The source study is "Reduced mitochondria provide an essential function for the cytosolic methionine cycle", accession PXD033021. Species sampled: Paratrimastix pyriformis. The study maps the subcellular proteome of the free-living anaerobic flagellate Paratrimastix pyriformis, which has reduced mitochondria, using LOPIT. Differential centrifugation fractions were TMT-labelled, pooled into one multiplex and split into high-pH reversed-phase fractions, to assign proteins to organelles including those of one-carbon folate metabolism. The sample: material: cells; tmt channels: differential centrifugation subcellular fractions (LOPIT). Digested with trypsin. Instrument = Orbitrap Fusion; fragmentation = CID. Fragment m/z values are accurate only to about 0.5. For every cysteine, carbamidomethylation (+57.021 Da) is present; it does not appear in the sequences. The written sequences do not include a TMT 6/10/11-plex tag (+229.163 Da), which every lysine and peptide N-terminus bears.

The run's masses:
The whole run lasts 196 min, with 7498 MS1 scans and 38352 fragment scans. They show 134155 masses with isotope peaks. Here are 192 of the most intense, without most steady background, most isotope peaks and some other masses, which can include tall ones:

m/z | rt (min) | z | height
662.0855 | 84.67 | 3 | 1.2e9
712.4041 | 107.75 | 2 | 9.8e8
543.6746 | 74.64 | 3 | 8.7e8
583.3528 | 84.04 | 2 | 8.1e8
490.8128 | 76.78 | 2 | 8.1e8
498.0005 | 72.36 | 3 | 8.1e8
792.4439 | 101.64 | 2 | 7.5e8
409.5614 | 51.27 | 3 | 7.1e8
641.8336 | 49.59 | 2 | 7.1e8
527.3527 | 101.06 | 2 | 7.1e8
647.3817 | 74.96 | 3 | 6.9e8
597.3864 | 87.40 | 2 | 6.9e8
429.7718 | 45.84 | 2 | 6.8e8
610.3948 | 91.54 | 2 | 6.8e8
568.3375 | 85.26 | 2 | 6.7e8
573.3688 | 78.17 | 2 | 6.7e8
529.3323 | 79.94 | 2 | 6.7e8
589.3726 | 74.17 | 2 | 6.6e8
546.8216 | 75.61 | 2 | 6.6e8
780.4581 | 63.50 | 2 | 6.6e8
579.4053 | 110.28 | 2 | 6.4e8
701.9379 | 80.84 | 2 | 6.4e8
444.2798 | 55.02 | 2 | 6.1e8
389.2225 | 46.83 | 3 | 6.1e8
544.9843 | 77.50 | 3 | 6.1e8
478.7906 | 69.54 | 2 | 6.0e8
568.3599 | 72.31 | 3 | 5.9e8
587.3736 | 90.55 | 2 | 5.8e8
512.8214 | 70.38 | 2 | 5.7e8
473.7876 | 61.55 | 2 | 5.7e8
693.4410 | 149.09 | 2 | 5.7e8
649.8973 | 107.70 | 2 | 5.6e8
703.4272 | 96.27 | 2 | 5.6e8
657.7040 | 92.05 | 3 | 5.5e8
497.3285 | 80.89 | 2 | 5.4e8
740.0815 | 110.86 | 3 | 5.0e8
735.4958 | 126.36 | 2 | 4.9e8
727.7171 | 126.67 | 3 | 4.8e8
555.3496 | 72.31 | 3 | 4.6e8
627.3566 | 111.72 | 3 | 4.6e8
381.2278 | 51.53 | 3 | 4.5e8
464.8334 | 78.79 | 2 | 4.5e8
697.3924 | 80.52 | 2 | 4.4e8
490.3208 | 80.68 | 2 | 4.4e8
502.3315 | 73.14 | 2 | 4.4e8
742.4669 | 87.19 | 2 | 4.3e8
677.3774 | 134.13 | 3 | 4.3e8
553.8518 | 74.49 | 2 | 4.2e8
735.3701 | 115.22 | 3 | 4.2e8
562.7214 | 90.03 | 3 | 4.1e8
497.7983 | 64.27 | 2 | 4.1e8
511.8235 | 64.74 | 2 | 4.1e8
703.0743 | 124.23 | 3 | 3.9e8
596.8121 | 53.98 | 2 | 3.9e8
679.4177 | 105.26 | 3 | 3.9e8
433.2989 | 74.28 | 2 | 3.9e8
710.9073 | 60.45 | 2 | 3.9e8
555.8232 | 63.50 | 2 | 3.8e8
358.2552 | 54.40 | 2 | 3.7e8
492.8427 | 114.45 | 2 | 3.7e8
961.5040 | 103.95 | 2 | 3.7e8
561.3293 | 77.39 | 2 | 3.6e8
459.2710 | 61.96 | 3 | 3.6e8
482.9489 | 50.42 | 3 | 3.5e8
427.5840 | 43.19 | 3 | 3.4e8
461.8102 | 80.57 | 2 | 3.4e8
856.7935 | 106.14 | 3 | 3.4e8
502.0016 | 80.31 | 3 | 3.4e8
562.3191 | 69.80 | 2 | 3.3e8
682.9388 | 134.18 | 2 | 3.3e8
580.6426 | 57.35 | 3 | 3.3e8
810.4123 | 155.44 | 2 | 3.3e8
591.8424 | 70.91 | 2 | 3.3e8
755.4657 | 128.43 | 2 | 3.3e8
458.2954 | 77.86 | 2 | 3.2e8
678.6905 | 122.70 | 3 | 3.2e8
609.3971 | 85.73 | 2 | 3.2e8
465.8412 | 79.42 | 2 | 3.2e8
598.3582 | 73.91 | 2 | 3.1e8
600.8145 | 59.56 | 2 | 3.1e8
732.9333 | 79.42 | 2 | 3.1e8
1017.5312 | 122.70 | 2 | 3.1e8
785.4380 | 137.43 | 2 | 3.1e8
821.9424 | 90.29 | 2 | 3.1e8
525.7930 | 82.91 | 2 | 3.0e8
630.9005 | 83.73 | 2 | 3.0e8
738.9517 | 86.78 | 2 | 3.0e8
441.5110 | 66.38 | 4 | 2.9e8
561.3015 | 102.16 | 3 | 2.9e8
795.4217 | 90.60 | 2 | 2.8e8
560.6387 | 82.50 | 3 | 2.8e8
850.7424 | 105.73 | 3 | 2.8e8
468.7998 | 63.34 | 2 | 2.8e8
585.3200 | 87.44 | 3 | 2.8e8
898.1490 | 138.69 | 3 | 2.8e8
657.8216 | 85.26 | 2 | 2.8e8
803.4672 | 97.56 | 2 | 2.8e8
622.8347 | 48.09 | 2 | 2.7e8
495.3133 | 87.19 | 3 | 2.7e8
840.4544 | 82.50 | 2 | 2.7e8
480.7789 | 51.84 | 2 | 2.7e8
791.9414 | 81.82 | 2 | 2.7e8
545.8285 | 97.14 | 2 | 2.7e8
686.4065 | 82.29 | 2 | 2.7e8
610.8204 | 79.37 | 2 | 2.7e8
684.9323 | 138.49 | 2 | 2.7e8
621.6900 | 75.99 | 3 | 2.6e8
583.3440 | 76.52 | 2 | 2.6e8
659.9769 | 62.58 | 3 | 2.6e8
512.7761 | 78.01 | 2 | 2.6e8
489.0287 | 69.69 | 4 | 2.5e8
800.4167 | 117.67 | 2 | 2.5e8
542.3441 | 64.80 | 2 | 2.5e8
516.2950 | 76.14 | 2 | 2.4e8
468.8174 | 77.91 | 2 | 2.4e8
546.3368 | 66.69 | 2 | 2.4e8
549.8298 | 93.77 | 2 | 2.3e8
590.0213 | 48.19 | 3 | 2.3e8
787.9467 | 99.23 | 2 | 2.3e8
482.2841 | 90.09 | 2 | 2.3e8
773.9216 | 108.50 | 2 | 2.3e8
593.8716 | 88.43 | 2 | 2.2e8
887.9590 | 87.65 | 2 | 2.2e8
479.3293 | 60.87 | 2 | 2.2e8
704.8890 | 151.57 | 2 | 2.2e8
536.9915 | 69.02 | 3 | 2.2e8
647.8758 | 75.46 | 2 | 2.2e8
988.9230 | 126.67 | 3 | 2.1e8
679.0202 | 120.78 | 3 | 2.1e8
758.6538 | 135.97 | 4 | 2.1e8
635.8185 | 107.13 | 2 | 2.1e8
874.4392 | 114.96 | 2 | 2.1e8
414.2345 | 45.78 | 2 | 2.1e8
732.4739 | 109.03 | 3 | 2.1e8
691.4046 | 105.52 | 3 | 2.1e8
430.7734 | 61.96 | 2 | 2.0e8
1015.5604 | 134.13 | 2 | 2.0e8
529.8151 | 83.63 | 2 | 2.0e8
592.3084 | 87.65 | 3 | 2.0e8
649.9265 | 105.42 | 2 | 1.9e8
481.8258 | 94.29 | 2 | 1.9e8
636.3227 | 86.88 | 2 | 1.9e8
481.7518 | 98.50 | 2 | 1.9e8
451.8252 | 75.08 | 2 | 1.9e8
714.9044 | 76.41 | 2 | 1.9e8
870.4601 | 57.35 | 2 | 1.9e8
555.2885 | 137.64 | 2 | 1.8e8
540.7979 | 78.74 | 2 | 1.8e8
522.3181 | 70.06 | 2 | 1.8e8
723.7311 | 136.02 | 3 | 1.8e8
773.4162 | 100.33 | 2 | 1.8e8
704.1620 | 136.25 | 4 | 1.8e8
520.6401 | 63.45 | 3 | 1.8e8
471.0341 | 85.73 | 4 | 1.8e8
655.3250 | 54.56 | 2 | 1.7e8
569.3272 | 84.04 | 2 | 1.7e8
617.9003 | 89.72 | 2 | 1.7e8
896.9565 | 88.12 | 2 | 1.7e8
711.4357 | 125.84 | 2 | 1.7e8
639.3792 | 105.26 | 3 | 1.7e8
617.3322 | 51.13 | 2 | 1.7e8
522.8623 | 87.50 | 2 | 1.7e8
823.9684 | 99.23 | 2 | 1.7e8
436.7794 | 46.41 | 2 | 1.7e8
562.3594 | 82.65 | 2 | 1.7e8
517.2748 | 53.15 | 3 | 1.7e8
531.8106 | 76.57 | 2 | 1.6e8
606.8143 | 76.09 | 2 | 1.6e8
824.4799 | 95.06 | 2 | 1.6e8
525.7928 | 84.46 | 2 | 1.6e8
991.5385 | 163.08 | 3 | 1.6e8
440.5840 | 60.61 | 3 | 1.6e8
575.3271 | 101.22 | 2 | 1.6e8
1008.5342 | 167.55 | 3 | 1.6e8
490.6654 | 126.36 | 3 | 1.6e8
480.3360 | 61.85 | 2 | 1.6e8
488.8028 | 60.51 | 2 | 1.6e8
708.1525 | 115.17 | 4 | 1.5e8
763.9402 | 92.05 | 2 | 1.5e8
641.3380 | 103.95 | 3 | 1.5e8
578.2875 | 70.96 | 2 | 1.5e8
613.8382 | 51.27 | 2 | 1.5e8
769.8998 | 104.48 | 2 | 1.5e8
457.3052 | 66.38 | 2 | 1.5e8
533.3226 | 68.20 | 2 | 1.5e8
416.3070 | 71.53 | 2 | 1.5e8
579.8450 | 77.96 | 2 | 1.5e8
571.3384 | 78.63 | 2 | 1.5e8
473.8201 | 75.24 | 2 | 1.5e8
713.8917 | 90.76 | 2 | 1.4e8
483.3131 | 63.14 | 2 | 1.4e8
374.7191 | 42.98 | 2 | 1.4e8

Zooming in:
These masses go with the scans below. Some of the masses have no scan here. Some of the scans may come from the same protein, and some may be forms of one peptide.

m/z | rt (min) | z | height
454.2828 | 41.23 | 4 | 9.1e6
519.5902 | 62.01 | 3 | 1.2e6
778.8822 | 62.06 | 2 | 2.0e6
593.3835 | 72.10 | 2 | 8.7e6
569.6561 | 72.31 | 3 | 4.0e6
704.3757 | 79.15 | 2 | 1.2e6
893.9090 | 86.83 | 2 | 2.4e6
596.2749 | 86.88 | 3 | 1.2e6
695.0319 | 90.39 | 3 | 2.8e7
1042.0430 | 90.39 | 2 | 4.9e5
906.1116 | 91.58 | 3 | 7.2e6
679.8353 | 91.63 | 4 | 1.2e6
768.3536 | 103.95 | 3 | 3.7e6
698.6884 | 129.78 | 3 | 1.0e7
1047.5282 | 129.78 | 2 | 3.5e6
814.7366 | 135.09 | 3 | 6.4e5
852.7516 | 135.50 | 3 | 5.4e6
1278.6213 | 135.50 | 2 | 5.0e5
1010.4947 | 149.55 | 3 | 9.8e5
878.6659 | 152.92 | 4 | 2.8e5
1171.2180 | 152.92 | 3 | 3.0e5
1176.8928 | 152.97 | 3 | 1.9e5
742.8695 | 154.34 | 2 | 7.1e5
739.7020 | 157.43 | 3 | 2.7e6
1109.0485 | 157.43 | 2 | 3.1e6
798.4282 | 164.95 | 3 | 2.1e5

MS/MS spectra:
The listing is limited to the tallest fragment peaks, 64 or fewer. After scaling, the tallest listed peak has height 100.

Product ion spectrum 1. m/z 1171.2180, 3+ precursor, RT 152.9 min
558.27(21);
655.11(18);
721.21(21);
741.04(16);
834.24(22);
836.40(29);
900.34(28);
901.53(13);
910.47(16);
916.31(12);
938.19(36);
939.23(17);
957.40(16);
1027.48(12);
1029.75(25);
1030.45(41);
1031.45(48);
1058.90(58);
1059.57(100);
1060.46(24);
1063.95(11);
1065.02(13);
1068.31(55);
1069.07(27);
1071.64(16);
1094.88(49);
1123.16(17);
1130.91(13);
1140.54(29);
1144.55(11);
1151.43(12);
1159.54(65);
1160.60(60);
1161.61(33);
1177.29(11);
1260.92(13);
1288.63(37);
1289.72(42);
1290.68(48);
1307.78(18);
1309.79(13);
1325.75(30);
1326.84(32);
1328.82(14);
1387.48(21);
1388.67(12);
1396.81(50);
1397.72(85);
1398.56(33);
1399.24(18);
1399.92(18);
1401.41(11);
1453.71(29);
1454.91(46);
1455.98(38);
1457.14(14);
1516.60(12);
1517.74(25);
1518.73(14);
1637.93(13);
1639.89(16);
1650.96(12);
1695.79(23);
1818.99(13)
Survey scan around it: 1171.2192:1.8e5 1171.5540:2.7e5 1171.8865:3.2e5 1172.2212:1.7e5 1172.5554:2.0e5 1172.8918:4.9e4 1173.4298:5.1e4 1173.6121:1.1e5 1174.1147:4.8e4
Matches:
  SAAVMGFDMSVAGPSGPGFEVEPEVLEECQR [90%]
Ion assignments: 558.27 -> b4, 721.21 -> y5, 938.19 -> y16^2, 1030.45 -> y18^2, 1058.90 -> y19^2, 1159.54 -> y9, 1177.29 -> b22^2, 1288.63 -> y10, 1325.75 -> b11, 1453.71 -> b13, 1516.60 -> y12 or b28-18^2, 1637.93 -> b15

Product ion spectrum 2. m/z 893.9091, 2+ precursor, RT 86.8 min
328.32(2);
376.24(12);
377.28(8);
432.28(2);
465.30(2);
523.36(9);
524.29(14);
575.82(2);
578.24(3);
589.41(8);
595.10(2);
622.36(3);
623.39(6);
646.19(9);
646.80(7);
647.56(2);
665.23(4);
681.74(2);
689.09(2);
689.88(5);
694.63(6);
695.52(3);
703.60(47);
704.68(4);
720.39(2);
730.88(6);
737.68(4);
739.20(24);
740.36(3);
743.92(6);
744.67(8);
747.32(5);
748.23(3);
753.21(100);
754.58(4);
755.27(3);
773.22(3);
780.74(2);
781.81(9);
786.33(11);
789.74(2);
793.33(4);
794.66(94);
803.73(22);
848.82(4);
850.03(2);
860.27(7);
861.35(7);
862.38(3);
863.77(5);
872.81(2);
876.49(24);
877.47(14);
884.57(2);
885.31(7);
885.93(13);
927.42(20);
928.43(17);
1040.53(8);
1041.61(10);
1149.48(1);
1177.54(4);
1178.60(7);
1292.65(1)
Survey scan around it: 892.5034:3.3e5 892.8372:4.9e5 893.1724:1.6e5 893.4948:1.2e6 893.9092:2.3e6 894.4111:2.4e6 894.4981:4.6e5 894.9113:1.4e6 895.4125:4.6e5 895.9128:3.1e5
Matches:
  MAYCGDLHNNVTY [99%]
Ion assignments: 432.28 -> b2, 589.41 -> b8^2, 703.60 -> b10^2, 747.32 -> y6, 748.23 -> y6 M+1, 753.21 -> b11^2, 755.27 -> b4, 927.42 -> b6, 1040.53 -> b7, 1177.54 -> b8

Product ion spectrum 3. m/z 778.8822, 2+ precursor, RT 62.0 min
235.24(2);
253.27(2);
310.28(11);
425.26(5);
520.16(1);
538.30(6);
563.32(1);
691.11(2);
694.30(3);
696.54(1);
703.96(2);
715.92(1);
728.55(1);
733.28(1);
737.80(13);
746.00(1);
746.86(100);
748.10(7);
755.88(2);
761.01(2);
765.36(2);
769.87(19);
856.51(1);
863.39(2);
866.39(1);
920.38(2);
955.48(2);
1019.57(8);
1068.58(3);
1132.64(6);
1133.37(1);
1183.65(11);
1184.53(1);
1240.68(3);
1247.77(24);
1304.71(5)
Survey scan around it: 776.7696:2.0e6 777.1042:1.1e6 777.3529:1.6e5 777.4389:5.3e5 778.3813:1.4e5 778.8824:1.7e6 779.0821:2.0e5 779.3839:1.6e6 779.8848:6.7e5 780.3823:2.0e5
Matches:
  GM(ox)EQTAGVIDGPH [99%]
Ion assignments: 253.27 -> y2, 310.28 -> y3, 425.26 -> y4, 538.30 -> y5, 694.30 -> y7, 769.87 -> precursor-18^2, 920.38 -> b7, 1019.57 -> b8, 1132.64 -> b9, 1247.77 -> b10, 1304.71 -> b11

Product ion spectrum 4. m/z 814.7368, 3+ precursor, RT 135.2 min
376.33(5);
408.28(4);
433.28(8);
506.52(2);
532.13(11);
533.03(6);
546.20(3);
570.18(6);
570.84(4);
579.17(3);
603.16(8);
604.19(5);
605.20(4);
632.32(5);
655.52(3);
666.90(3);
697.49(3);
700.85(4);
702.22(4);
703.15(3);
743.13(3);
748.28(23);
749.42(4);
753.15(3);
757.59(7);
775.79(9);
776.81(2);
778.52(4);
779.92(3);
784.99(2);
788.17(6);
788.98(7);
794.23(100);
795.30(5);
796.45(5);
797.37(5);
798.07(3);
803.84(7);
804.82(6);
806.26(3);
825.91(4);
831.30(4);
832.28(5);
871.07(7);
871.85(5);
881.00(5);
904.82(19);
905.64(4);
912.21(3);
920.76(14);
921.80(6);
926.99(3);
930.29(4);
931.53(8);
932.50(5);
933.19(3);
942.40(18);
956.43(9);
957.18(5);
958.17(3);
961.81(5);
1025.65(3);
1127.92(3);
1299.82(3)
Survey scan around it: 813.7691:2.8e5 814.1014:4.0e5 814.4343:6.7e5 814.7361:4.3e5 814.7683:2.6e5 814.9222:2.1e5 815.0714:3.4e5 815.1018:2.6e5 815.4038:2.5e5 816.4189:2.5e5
Matches:
  YGQEFGNLCTIVEVADQNR [90%]
Ion assignments: 532.13 -> y4, 603.16 -> y5, 702.22 -> y6, 748.28 -> b11-18^2 or b11-17^2, 831.30 -> y7, 920.76 -> b14^2, 933.19 -> y16^2, 956.43 -> b15^2

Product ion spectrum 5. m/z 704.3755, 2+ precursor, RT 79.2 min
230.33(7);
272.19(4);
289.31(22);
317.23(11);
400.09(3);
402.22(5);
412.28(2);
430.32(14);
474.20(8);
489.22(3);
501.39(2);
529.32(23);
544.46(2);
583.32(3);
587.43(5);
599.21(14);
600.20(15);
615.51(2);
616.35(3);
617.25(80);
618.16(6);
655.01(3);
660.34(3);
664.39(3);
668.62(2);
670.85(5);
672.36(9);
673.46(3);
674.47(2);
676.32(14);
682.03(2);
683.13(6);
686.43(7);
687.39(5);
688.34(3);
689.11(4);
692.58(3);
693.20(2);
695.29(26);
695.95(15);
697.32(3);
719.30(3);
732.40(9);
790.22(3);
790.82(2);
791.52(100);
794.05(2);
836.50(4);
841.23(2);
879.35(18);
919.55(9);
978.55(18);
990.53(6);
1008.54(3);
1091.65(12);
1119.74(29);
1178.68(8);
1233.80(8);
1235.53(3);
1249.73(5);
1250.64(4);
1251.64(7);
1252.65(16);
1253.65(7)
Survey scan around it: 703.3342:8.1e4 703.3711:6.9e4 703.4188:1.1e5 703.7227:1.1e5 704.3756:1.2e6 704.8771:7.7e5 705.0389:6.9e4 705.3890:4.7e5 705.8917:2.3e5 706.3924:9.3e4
Matches:
  SIVFDQAENR [99%]
Ion assignments: 272.19 -> y2-17, 289.31 -> y2 or a1, 317.23 -> b1, 402.22 -> a2, 412.28 -> b2-18, 430.32 -> b2, 489.22 -> y4, 501.39 -> a3, 529.32 -> b3, 599.21 -> y5-18, 600.20 -> y5-17, 617.25 -> y5, 618.16 -> y5 M+1, 676.32 -> b4, 695.29 -> precursor-18^2, 732.40 -> y6, 791.52 -> b5, 879.35 -> y7, 919.55 -> b6, 978.55 -> y8, 990.53 -> b7, 1091.65 -> y9, 1119.74 -> b8, 1233.80 -> b9

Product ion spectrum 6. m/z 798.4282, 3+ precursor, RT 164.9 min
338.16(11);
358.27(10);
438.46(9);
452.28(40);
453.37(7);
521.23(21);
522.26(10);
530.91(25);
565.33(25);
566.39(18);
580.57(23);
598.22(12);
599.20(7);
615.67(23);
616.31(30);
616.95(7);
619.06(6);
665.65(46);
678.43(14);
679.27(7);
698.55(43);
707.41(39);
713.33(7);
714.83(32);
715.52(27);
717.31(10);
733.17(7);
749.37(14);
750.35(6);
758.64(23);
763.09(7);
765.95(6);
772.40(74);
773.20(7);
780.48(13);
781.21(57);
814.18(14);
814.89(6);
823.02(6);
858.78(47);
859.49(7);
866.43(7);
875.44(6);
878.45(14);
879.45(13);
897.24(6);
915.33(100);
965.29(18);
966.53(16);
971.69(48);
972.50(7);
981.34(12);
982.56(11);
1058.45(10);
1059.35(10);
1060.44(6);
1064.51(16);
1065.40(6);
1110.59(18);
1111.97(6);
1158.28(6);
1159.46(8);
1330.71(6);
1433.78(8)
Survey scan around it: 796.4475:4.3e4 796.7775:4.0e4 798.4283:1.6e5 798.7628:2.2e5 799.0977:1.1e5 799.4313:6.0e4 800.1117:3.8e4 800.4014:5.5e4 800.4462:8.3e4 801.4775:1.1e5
Matches:
  CVTDAVQGVAVVSEAILNYR [90%]
Ion assignments: 338.16 -> y2, 452.28 -> y3, 453.37 -> y3 M+1, 530.91 -> b8^2, 565.33 -> y4, 616.31 -> b10^2, 665.65 -> b11^2, 678.43 -> y5, 679.27 -> y5 M+1, 714.83 -> b12^2, 749.37 -> y6, 750.35 -> y6 M+1, 758.64 -> b13^2, 823.02 -> b14^2, 858.78 -> b15^2, 875.44 -> b6, 878.45 -> y7, 915.33 -> b16^2, 965.29 -> y8, 971.69 -> b17^2, 1064.51 -> y9, 1065.40 -> y9 M+1, 1159.46 -> b9

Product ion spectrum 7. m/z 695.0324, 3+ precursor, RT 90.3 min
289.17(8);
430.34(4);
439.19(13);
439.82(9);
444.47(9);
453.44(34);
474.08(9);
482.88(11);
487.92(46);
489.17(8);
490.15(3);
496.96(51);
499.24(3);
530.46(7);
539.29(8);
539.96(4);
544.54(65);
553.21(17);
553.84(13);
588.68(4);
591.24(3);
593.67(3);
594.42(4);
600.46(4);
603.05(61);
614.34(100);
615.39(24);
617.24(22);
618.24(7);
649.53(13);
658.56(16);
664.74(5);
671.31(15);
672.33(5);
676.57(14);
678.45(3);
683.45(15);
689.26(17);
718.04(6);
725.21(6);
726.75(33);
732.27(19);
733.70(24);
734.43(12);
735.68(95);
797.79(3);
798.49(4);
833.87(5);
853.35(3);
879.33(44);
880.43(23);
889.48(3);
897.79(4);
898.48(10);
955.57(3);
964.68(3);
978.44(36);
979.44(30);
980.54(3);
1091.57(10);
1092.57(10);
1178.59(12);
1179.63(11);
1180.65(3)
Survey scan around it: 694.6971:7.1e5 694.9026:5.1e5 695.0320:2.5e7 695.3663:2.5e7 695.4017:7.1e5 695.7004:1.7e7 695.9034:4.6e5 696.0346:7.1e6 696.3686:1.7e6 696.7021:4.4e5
Against scan 5, this peptide measures about 675.34 Da heavier. Recurring here: that scan's y4, y5, y6, y7, y8 and y9.
Matches:
  GVIDGPHSIVFDQAENR [99%]
Ion assignments: 289.17 -> y2, 439.19 -> y11^3, 453.44 -> b7^2, 487.92 -> b8-18^2, 489.17 -> y4, 490.15 -> y4 M+1, 496.96 -> b8^2, 499.24 -> b3, 544.54 -> b9-18^2, 553.21 -> b9^2, 603.05 -> b10^2, 614.34 -> b4, 615.39 -> b4 M+1, 617.24 -> y5, 618.24 -> y5 M+1, 658.56 -> y11^2, 671.31 -> b5, 672.33 -> b5 M+1, 676.57 -> b11^2, 689.26 -> precursor-18^3, 732.27 -> y6, 733.70 -> b12^2, 735.68 -> y13^2, 797.79 -> b13^2, 879.33 -> y7, 880.43 -> y7 M+1, 978.44 -> y8, 1091.57 -> y9, 1178.59 -> y10, 1179.63 -> y10 M+1

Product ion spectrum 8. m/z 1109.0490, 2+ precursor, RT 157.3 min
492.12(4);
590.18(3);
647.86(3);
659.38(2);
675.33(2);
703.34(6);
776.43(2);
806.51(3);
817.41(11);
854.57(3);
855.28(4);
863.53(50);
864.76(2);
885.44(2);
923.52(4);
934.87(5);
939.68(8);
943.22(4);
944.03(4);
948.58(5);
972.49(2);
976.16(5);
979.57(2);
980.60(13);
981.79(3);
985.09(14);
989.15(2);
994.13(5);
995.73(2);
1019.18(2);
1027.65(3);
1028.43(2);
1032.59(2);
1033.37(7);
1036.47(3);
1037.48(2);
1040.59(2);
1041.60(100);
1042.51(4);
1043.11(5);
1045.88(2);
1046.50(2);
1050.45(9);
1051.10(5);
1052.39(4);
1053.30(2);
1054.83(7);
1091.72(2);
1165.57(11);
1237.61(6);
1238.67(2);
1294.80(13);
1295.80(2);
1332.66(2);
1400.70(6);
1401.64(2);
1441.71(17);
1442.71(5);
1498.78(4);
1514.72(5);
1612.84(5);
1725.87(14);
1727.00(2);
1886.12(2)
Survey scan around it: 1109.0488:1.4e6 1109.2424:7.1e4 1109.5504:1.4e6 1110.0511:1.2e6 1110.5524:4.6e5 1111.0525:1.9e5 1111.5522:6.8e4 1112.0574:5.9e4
Matches:
  VCTLNYGQEFGNLCTIV [99%]
Ion assignments: 703.34 -> b4, 776.43 -> y7, 817.41 -> b5, 923.52 -> y8, 980.60 -> b6, 981.79 -> b6 M+1, 1052.39 -> y9, 1053.30 -> y9 M+1, 1165.57 -> b8, 1237.61 -> y11, 1238.67 -> y11 M+1, 1294.80 -> b9, 1295.80 -> b9 M+1, 1400.70 -> y12, 1401.64 -> y12 M+1, 1441.71 -> b10, 1442.71 -> b10 M+1, 1498.78 -> b11, 1514.72 -> y13, 1612.84 -> b12, 1725.87 -> b13, 1727.00 -> b13 M+1

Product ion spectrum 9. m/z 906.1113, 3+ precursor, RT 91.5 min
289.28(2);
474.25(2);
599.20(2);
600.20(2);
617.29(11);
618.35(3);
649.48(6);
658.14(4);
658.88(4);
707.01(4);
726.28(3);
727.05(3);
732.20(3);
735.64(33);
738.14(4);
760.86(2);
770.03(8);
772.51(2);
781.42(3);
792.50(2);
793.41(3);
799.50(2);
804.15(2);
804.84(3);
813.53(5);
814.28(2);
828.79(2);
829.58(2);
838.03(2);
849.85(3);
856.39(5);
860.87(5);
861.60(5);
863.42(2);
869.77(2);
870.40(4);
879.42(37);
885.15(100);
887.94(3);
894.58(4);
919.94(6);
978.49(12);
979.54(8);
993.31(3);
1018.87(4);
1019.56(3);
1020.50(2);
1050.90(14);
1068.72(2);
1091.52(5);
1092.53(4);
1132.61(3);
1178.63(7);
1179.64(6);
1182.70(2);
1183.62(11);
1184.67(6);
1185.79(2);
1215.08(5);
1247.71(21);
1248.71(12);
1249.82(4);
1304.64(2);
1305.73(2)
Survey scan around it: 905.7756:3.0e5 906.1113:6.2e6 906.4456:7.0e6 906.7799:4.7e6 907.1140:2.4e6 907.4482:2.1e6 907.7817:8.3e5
Relative to scan 3, this peptide measures about 1159.56 Da heavier. The peaks in common include that scan's b8, b9, b10 and b11.
Matches:
  GM(ox)EQTAGVIDGPHSIVFDQAENR [99%]
Ion assignments: 289.28 -> y2, 617.29 -> y5, 618.35 -> y5 M+1, 707.01 -> y12^2, 735.64 -> y13^2, 770.03 -> b13^2, 792.50 -> b5, 813.53 -> b14^2, 863.42 -> b6, 879.42 -> y7, 978.49 -> y8, 979.54 -> y8 M+1, 1019.56 -> b8, 1020.50 -> b8 M+1, 1050.90 -> b18^2, 1091.52 -> y9, 1092.53 -> y9 M+1, 1132.61 -> b9, 1178.63 -> y10, 1179.64 -> y10 M+1, 1247.71 -> b10, 1248.71 -> b10 M+1, 1304.64 -> b11, 1305.73 -> b11 M+1

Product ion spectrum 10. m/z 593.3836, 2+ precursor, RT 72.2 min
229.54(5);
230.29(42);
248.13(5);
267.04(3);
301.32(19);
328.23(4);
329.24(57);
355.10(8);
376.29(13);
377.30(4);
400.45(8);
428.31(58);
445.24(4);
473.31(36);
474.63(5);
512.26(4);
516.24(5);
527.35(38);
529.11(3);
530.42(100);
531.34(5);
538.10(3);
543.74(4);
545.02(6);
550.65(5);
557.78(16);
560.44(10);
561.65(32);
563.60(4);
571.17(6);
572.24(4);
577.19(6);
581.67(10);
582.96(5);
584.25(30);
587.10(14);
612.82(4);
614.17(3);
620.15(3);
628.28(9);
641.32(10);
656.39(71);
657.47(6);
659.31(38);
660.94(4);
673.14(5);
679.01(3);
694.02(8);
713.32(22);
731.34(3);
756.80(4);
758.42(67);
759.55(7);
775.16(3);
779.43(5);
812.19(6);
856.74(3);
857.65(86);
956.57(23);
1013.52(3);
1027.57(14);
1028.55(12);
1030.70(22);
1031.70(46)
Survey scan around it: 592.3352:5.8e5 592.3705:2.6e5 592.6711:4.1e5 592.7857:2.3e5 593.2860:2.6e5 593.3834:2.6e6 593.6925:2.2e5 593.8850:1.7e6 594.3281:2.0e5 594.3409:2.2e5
Matches:
  VVVEGPK [99%]
Ion assignments: 301.32 -> a1, 329.24 -> b1, 376.29 -> y1, 377.30 -> y1 M+1, 428.31 -> b2, 473.31 -> y2, 512.26 -> y3-18, 527.35 -> b3, 530.42 -> y3, 531.34 -> y3 M+1, 584.25 -> precursor-18^2, 641.32 -> y4-18, 656.39 -> b4, 657.47 -> b4 M+1, 659.31 -> y4, 713.32 -> b5, 758.42 -> y5, 759.55 -> y5 M+1, 857.65 -> y6

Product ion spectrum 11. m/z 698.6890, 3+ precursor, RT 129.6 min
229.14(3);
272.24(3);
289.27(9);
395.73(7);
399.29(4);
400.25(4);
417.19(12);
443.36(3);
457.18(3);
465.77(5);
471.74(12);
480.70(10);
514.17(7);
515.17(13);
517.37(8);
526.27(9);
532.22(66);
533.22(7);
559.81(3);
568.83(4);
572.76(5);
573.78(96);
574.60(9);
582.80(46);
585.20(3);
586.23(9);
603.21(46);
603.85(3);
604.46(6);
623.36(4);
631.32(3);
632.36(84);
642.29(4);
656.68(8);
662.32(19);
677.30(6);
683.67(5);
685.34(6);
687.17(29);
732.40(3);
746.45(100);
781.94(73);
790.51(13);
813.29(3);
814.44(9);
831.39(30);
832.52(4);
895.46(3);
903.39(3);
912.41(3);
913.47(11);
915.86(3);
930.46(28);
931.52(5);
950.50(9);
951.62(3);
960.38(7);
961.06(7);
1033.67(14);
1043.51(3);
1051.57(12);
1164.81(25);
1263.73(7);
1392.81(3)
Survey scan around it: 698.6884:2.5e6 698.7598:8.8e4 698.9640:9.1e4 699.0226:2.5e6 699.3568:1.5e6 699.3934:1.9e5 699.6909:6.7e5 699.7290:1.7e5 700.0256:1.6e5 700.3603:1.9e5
Relative to scan 4, the neutral mass is about 348.14 Da lighter. Shared peaks include that scan's y4, y5 and y7. Shifted by that mass, divided by the ion's charge: scan 4's b14^2 to 746.45 (b11^2 here), b15^2 to 781.94 (b12^2 here).
Matches:
  EFGNLCTIVEVADQNR [99%]
Ion assignments: 272.24 -> y2-17, 289.27 -> y2, 399.29 -> y3-18, 400.25 -> y3-17, 417.19 -> y3, 465.77 -> y8^2, 515.17 -> y4-17, 526.27 -> b7^2, 532.22 -> y4, 533.22 -> y4 M+1, 572.76 -> y10^2, 573.78 -> b8-18^2, 582.80 -> b8^2, 585.20 -> y5-18, 586.23 -> y5-17, 603.21 -> y5, 623.36 -> b9-18^2, 632.36 -> b9^2, 677.30 -> b4, 685.34 -> y6-17, 746.45 -> b11^2, 781.94 -> b12^2, 790.51 -> b5, 814.44 -> y7-17, 831.39 -> y7, 832.52 -> y7 M+1, 903.39 -> b14^2, 913.47 -> y8-17, 930.46 -> y8, 931.52 -> y8 M+1, 950.50 -> b6, 1043.51 -> y9, 1051.57 -> b7, 1263.73 -> b9, 1392.81 -> b10

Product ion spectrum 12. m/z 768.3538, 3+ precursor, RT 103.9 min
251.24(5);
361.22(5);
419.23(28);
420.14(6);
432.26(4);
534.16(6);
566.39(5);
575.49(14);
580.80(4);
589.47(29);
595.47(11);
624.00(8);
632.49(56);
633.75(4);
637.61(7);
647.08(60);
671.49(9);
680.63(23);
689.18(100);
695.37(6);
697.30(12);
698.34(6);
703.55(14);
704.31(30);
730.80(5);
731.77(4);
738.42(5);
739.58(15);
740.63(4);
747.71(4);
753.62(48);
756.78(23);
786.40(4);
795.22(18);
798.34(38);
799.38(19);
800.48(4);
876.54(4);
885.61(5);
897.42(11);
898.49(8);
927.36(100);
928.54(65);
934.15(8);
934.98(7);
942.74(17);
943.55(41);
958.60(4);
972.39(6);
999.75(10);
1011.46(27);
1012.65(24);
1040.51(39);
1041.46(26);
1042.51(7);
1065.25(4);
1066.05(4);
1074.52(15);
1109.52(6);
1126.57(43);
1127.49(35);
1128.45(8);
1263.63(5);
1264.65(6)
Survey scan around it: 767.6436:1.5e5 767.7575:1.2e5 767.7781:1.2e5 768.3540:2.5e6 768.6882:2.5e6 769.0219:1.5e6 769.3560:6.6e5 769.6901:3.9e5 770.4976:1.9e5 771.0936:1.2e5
Against scan 2, the neutral mass is about 516.24 Da heavier. Recurring here: scan 2's b2, b6, b7, b8^2, b10^2 and b11^2. Moved by the same mass: scan 2's y6 to 1263.63 (y10 here).
Matches:
  MAYCGDLHN(deam)NVTYDLMR [90%]
  MAYCGDLHNN(deam)VTYDLMR [5%]
The site of the modification is ambiguous.
Ion assignments under the best match: 361.22 -> b1, 419.23 -> y3, 420.14 -> y3 M+1, 432.26 -> b2, 534.16 -> y4, 589.47 -> b8^2, 632.49 -> y10^2, 647.08 -> b9^2, 689.18 -> y11^2, 697.30 -> y5, 698.34 -> y5 M+1, 703.55 -> b10^2, 753.62 -> b11^2, 798.34 -> y6, 799.38 -> y6 M+1, 876.54 -> b13-18^2, 885.61 -> b13^2, 897.42 -> y7, 898.49 -> y7 M+1, 927.36 -> b6, 928.54 -> b6 M+1, 942.74 -> b14^2, 972.39 -> y16^2, 999.75 -> b15^2, 1011.46 -> y8, 1040.51 -> b7, 1041.46 -> b7 M+1, 1109.52 -> y9-17, 1126.57 -> y9, 1127.49 -> y9 M+1, 1263.63 -> y10

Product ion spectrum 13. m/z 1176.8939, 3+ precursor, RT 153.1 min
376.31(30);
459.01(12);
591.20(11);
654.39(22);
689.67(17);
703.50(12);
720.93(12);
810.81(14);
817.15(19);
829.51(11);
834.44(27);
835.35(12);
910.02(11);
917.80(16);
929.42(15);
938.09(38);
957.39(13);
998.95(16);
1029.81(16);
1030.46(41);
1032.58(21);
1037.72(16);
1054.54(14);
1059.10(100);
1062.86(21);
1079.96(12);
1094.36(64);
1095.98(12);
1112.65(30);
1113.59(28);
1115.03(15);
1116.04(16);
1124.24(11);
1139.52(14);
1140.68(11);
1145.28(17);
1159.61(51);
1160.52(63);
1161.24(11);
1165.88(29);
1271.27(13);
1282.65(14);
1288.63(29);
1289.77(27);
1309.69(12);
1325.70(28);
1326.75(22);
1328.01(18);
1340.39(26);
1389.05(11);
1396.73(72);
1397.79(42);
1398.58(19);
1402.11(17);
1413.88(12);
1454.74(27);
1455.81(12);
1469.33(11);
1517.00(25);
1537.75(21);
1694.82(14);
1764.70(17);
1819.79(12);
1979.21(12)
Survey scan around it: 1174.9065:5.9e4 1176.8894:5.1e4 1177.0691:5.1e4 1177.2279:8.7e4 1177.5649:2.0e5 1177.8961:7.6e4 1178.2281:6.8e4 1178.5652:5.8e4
Matches:
  SAAVMGFDM(ox)SVAGPSGPGFEVEPEVLEECQR via the M+1 peak [30%]
  SAAVM(ox)GFDMSVAGPSGPGFEVEPEVLEECQR via the M+1 peak [20%]
  SAAVMGFDM(ox)SVAGPSGPGFEVEPEVLEECQ(deam)R [10%]
  SAAVMGFDMSVAGPSGP(ox)GFEVEPEVLEECQR via the M+1 peak [5%]
  something else [35%]
Ion assignments under the best match: 834.44 -> y6, 835.35 -> y6 M+1, 938.09 -> y16^2, 1030.46 -> y18^2, 1094.36 -> y20^2, 1159.61 -> y9, 1288.63 -> y10, 1289.77 -> y10 M+1

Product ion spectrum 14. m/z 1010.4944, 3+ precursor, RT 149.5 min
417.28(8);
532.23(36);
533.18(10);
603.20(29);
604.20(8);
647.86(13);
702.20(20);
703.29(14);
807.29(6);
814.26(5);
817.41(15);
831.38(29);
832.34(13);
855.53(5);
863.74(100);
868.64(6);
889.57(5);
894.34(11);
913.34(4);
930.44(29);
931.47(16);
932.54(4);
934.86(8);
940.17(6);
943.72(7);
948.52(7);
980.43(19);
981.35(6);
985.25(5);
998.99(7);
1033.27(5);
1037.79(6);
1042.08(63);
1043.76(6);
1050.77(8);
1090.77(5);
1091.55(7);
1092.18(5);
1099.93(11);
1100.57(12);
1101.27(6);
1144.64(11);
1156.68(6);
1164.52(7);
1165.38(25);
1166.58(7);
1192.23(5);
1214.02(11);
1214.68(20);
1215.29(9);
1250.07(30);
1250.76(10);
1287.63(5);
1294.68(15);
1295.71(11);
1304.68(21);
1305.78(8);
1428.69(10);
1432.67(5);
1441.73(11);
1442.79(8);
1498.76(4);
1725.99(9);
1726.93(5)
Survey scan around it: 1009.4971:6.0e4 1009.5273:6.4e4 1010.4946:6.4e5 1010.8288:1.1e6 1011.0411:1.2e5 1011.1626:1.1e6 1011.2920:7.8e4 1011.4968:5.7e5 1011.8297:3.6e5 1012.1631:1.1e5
Compared with scan 4, the neutral mass is about 587.27 Da heavier. The peaks in common include scan 4's y4, y5, y6 and y7. Moved by the same mass, divided by the ion's charge: scan 4's b14^2 to 1214.02 (b19^2 here), b15^2 to 1250.07 (b20^2 here).
Matches:
  VCTLNYGQEFGNLCTIVEVADQNR [99%]
Ion assignments: 417.28 -> y3, 532.23 -> y4, 533.18 -> y4 M+1, 603.20 -> y5, 604.20 -> y5 M+1, 647.86 -> b9^2, 702.20 -> y6, 814.26 -> y7-17, 817.41 -> b5, 831.38 -> y7, 832.34 -> y7 M+1, 863.74 -> b13^2, 868.64 -> y15^2, 913.34 -> y8-17, 930.44 -> y8, 931.47 -> y8 M+1, 943.72 -> b14^2, 980.43 -> b6, 981.35 -> b6 M+1, 1050.77 -> b16^2, 1099.93 -> b17^2, 1144.64 -> y10, 1165.38 -> b8, 1214.02 -> b19^2, 1250.07 -> b20^2, 1287.63 -> y11-17, 1294.68 -> b9, 1295.71 -> b9 M+1, 1304.68 -> y11, 1305.78 -> y11 M+1, 1441.73 -> b10, 1442.79 -> b10 M+1, 1498.76 -> b11, 1725.99 -> b13, 1726.93 -> b13 M+1

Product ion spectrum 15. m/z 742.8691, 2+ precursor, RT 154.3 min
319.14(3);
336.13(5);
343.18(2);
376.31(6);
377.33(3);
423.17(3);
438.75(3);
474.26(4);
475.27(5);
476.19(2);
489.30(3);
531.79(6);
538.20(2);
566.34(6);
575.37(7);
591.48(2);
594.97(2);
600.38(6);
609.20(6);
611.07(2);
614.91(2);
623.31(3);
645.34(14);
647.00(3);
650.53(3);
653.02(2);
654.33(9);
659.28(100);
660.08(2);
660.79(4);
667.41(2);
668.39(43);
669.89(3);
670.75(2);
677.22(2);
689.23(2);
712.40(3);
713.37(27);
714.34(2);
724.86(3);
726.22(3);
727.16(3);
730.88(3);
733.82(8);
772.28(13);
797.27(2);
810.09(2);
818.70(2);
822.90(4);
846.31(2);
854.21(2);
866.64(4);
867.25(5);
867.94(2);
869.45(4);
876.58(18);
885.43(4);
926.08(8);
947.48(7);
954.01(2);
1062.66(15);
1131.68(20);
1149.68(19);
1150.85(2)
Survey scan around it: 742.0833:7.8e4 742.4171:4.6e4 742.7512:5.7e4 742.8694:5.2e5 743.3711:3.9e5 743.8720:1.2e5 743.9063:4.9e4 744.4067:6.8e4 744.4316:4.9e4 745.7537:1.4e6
Matches:
  GVDVIYADSWM [99%]
Ion assignments: 336.13 -> y2, 423.17 -> y3, 538.20 -> y4, 600.38 -> b4, 609.20 -> y5, 713.37 -> b5, 714.34 -> b5 M+1, 772.28 -> y6, 876.58 -> b6, 885.43 -> y7, 947.48 -> b7, 1062.66 -> b8, 1131.68 -> b9-18, 1149.68 -> b9, 1150.85 -> b9 M+1

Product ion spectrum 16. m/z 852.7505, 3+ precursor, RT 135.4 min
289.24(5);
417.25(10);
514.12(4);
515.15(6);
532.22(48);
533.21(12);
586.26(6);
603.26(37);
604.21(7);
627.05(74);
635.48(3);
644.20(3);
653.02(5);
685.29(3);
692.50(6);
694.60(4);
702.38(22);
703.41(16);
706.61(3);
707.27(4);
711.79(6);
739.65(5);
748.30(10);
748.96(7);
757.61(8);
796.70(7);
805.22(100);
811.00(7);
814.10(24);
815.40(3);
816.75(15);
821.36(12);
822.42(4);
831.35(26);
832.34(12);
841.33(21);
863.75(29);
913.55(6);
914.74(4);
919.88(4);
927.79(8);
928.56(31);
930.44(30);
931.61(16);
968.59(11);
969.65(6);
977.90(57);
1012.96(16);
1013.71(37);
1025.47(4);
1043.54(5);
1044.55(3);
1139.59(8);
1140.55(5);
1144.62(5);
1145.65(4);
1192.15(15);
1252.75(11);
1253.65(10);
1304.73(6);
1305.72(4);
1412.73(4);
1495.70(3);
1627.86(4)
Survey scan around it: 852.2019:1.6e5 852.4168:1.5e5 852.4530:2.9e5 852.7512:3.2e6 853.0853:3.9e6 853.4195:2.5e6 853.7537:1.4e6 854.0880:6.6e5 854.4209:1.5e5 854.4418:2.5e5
Compared with scan 4, the neutral mass is about 114.04 Da heavier. Recurring here: that scan's y4, y5, y6 and y7. Shifted by that mass, divided by the ion's charge: that scan's b14^2 to 977.90 (b15^2 here), b15^2 to 1012.96 (b16^2 here).
Matches:
  NYGQEFGNLCTIVEVADQNR [99%]
Ion assignments: 289.24 -> y2, 417.25 -> y3, 514.12 -> y4-18, 515.15 -> y4-17, 532.22 -> y4, 533.21 -> y4 M+1, 586.26 -> y5-17, 603.26 -> y5, 604.21 -> y5 M+1, 627.05 -> b9^2, 653.02 -> y11^2, 685.29 -> y6-17, 702.38 -> y6, 748.30 -> b11-18^2, 805.22 -> b12-18^2, 814.10 -> b12^2, 821.36 -> b5, 822.42 -> b5 M+1, 831.35 -> y7, 832.34 -> y7 M+1, 863.75 -> b13^2, 927.79 -> b14^2, 930.44 -> y8, 931.61 -> y8 M+1, 968.59 -> b15-18^2 or b6, 977.90 -> b15^2, 1012.96 -> b16^2, 1043.54 -> y9, 1044.55 -> y9 M+1, 1139.59 -> b8, 1140.55 -> b8 M+1, 1144.62 -> y10, 1252.75 -> b9, 1253.65 -> b9 M+1, 1304.73 -> y11, 1305.72 -> y11 M+1, 1412.73 -> b10, 1495.70 -> b11-18

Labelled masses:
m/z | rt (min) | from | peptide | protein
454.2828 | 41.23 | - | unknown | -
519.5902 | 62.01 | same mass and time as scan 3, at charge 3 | GM(ox)EQTAGVIDGPH | ornithine carbamoyltransferase (A0ABQ8UXT3)
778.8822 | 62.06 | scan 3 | GM(ox)EQTAGVIDGPH | ornithine carbamoyltransferase (A0ABQ8UXT3)
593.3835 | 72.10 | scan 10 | VVVEGPK | 60 ribosomal protein L14 (A0ABQ8UZG2)
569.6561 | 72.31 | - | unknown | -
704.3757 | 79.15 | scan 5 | SIVFDQAENR | ornithine carbamoyltransferase (A0ABQ8UXT3)
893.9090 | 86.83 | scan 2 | MAYCGDLHNNVTY | ornithine carbamoyltransferase (A0ABQ8UXT3)
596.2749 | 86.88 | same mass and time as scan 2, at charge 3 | MAYCGDLHNNVTY | ornithine carbamoyltransferase (A0ABQ8UXT3)
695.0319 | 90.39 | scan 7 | GVIDGPHSIVFDQAENR | ornithine carbamoyltransferase (A0ABQ8UXT3)
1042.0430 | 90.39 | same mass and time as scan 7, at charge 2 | GVIDGPHSIVFDQAENR | ornithine carbamoyltransferase (A0ABQ8UXT3)
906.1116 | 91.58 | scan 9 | GM(ox)EQTAGVIDGPHSIVFDQAENR | ornithine carbamoyltransferase (A0ABQ8UXT3)
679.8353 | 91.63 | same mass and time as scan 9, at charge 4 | GM(ox)EQTAGVIDGPHSIVFDQAENR | ornithine carbamoyltransferase (A0ABQ8UXT3)
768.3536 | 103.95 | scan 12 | MAYCGDLHN(deam)NVTYDLMR (site uncertain) | ornithine carbamoyltransferase (A0ABQ8UXT3)
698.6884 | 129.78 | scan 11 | EFGNLCTIVEVADQNR | 60 ribosomal protein L14 (A0ABQ8UZG2)
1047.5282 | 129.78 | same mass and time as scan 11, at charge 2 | EFGNLCTIVEVADQNR | 60 ribosomal protein L14 (A0ABQ8UZG2)
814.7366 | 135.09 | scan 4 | YGQEFGNLCTIVEVADQNR | 60 ribosomal protein L14 (A0ABQ8UZG2)
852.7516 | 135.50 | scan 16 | NYGQEFGNLCTIVEVADQNR | 60 ribosomal protein L14 (A0ABQ8UZG2)
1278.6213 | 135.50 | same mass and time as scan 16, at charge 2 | NYGQEFGNLCTIVEVADQNR | 60 ribosomal protein L14 (A0ABQ8UZG2)
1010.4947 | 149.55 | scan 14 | VCTLNYGQEFGNLCTIVEVADQNR | 60 ribosomal protein L14 (A0ABQ8UZG2)
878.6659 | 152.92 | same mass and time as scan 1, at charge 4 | SAAVMGFDMSVAGPSGPGFEVEPEVLEECQR | ornithine carbamoyltransferase (A0ABQ8UXT3)
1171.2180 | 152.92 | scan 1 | SAAVMGFDMSVAGPSGPGFEVEPEVLEECQR | ornithine carbamoyltransferase (A0ABQ8UXT3)
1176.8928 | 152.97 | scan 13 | SAAVMGFDM(ox)SVAGPSGPGFEVEPEVLEECQR via the M+1 peak (only a guess) | ornithine carbamoyltransferase (A0ABQ8UXT3), if the peptide is right
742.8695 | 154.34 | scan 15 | GVDVIYADSWM | ornithine carbamoyltransferase (A0ABQ8UXT3)
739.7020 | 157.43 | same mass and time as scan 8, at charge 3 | VCTLNYGQEFGNLCTIV | 60 ribosomal protein L14 (A0ABQ8UZG2)
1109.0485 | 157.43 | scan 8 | VCTLNYGQEFGNLCTIV | 60 ribosomal protein L14 (A0ABQ8UZG2)
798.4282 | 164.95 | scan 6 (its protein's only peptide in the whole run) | CVTDAVQGVAVVSEAILNYR | G domain-containing protein (A0ABQ8UDL3) (rests on one peptide)

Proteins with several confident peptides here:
- Scans 1, 2, 3, 5, 7, 9, 12 and 15: 8 peptides of ornithine carbamoyltransferase (PAPYR_1385, A0ABQ8UXT3). These scans cover residues 151-198, 219-229 and 273-295 of its 313 residues. Scan 13 may belong here too.
- Scans 4, 8, 10, 11, 14 and 16: 6 peptides of 60 ribosomal protein L14 (PAPYR_418, A0ABQ8UZG2). These scans cover residues 12-42 of its 123 residues.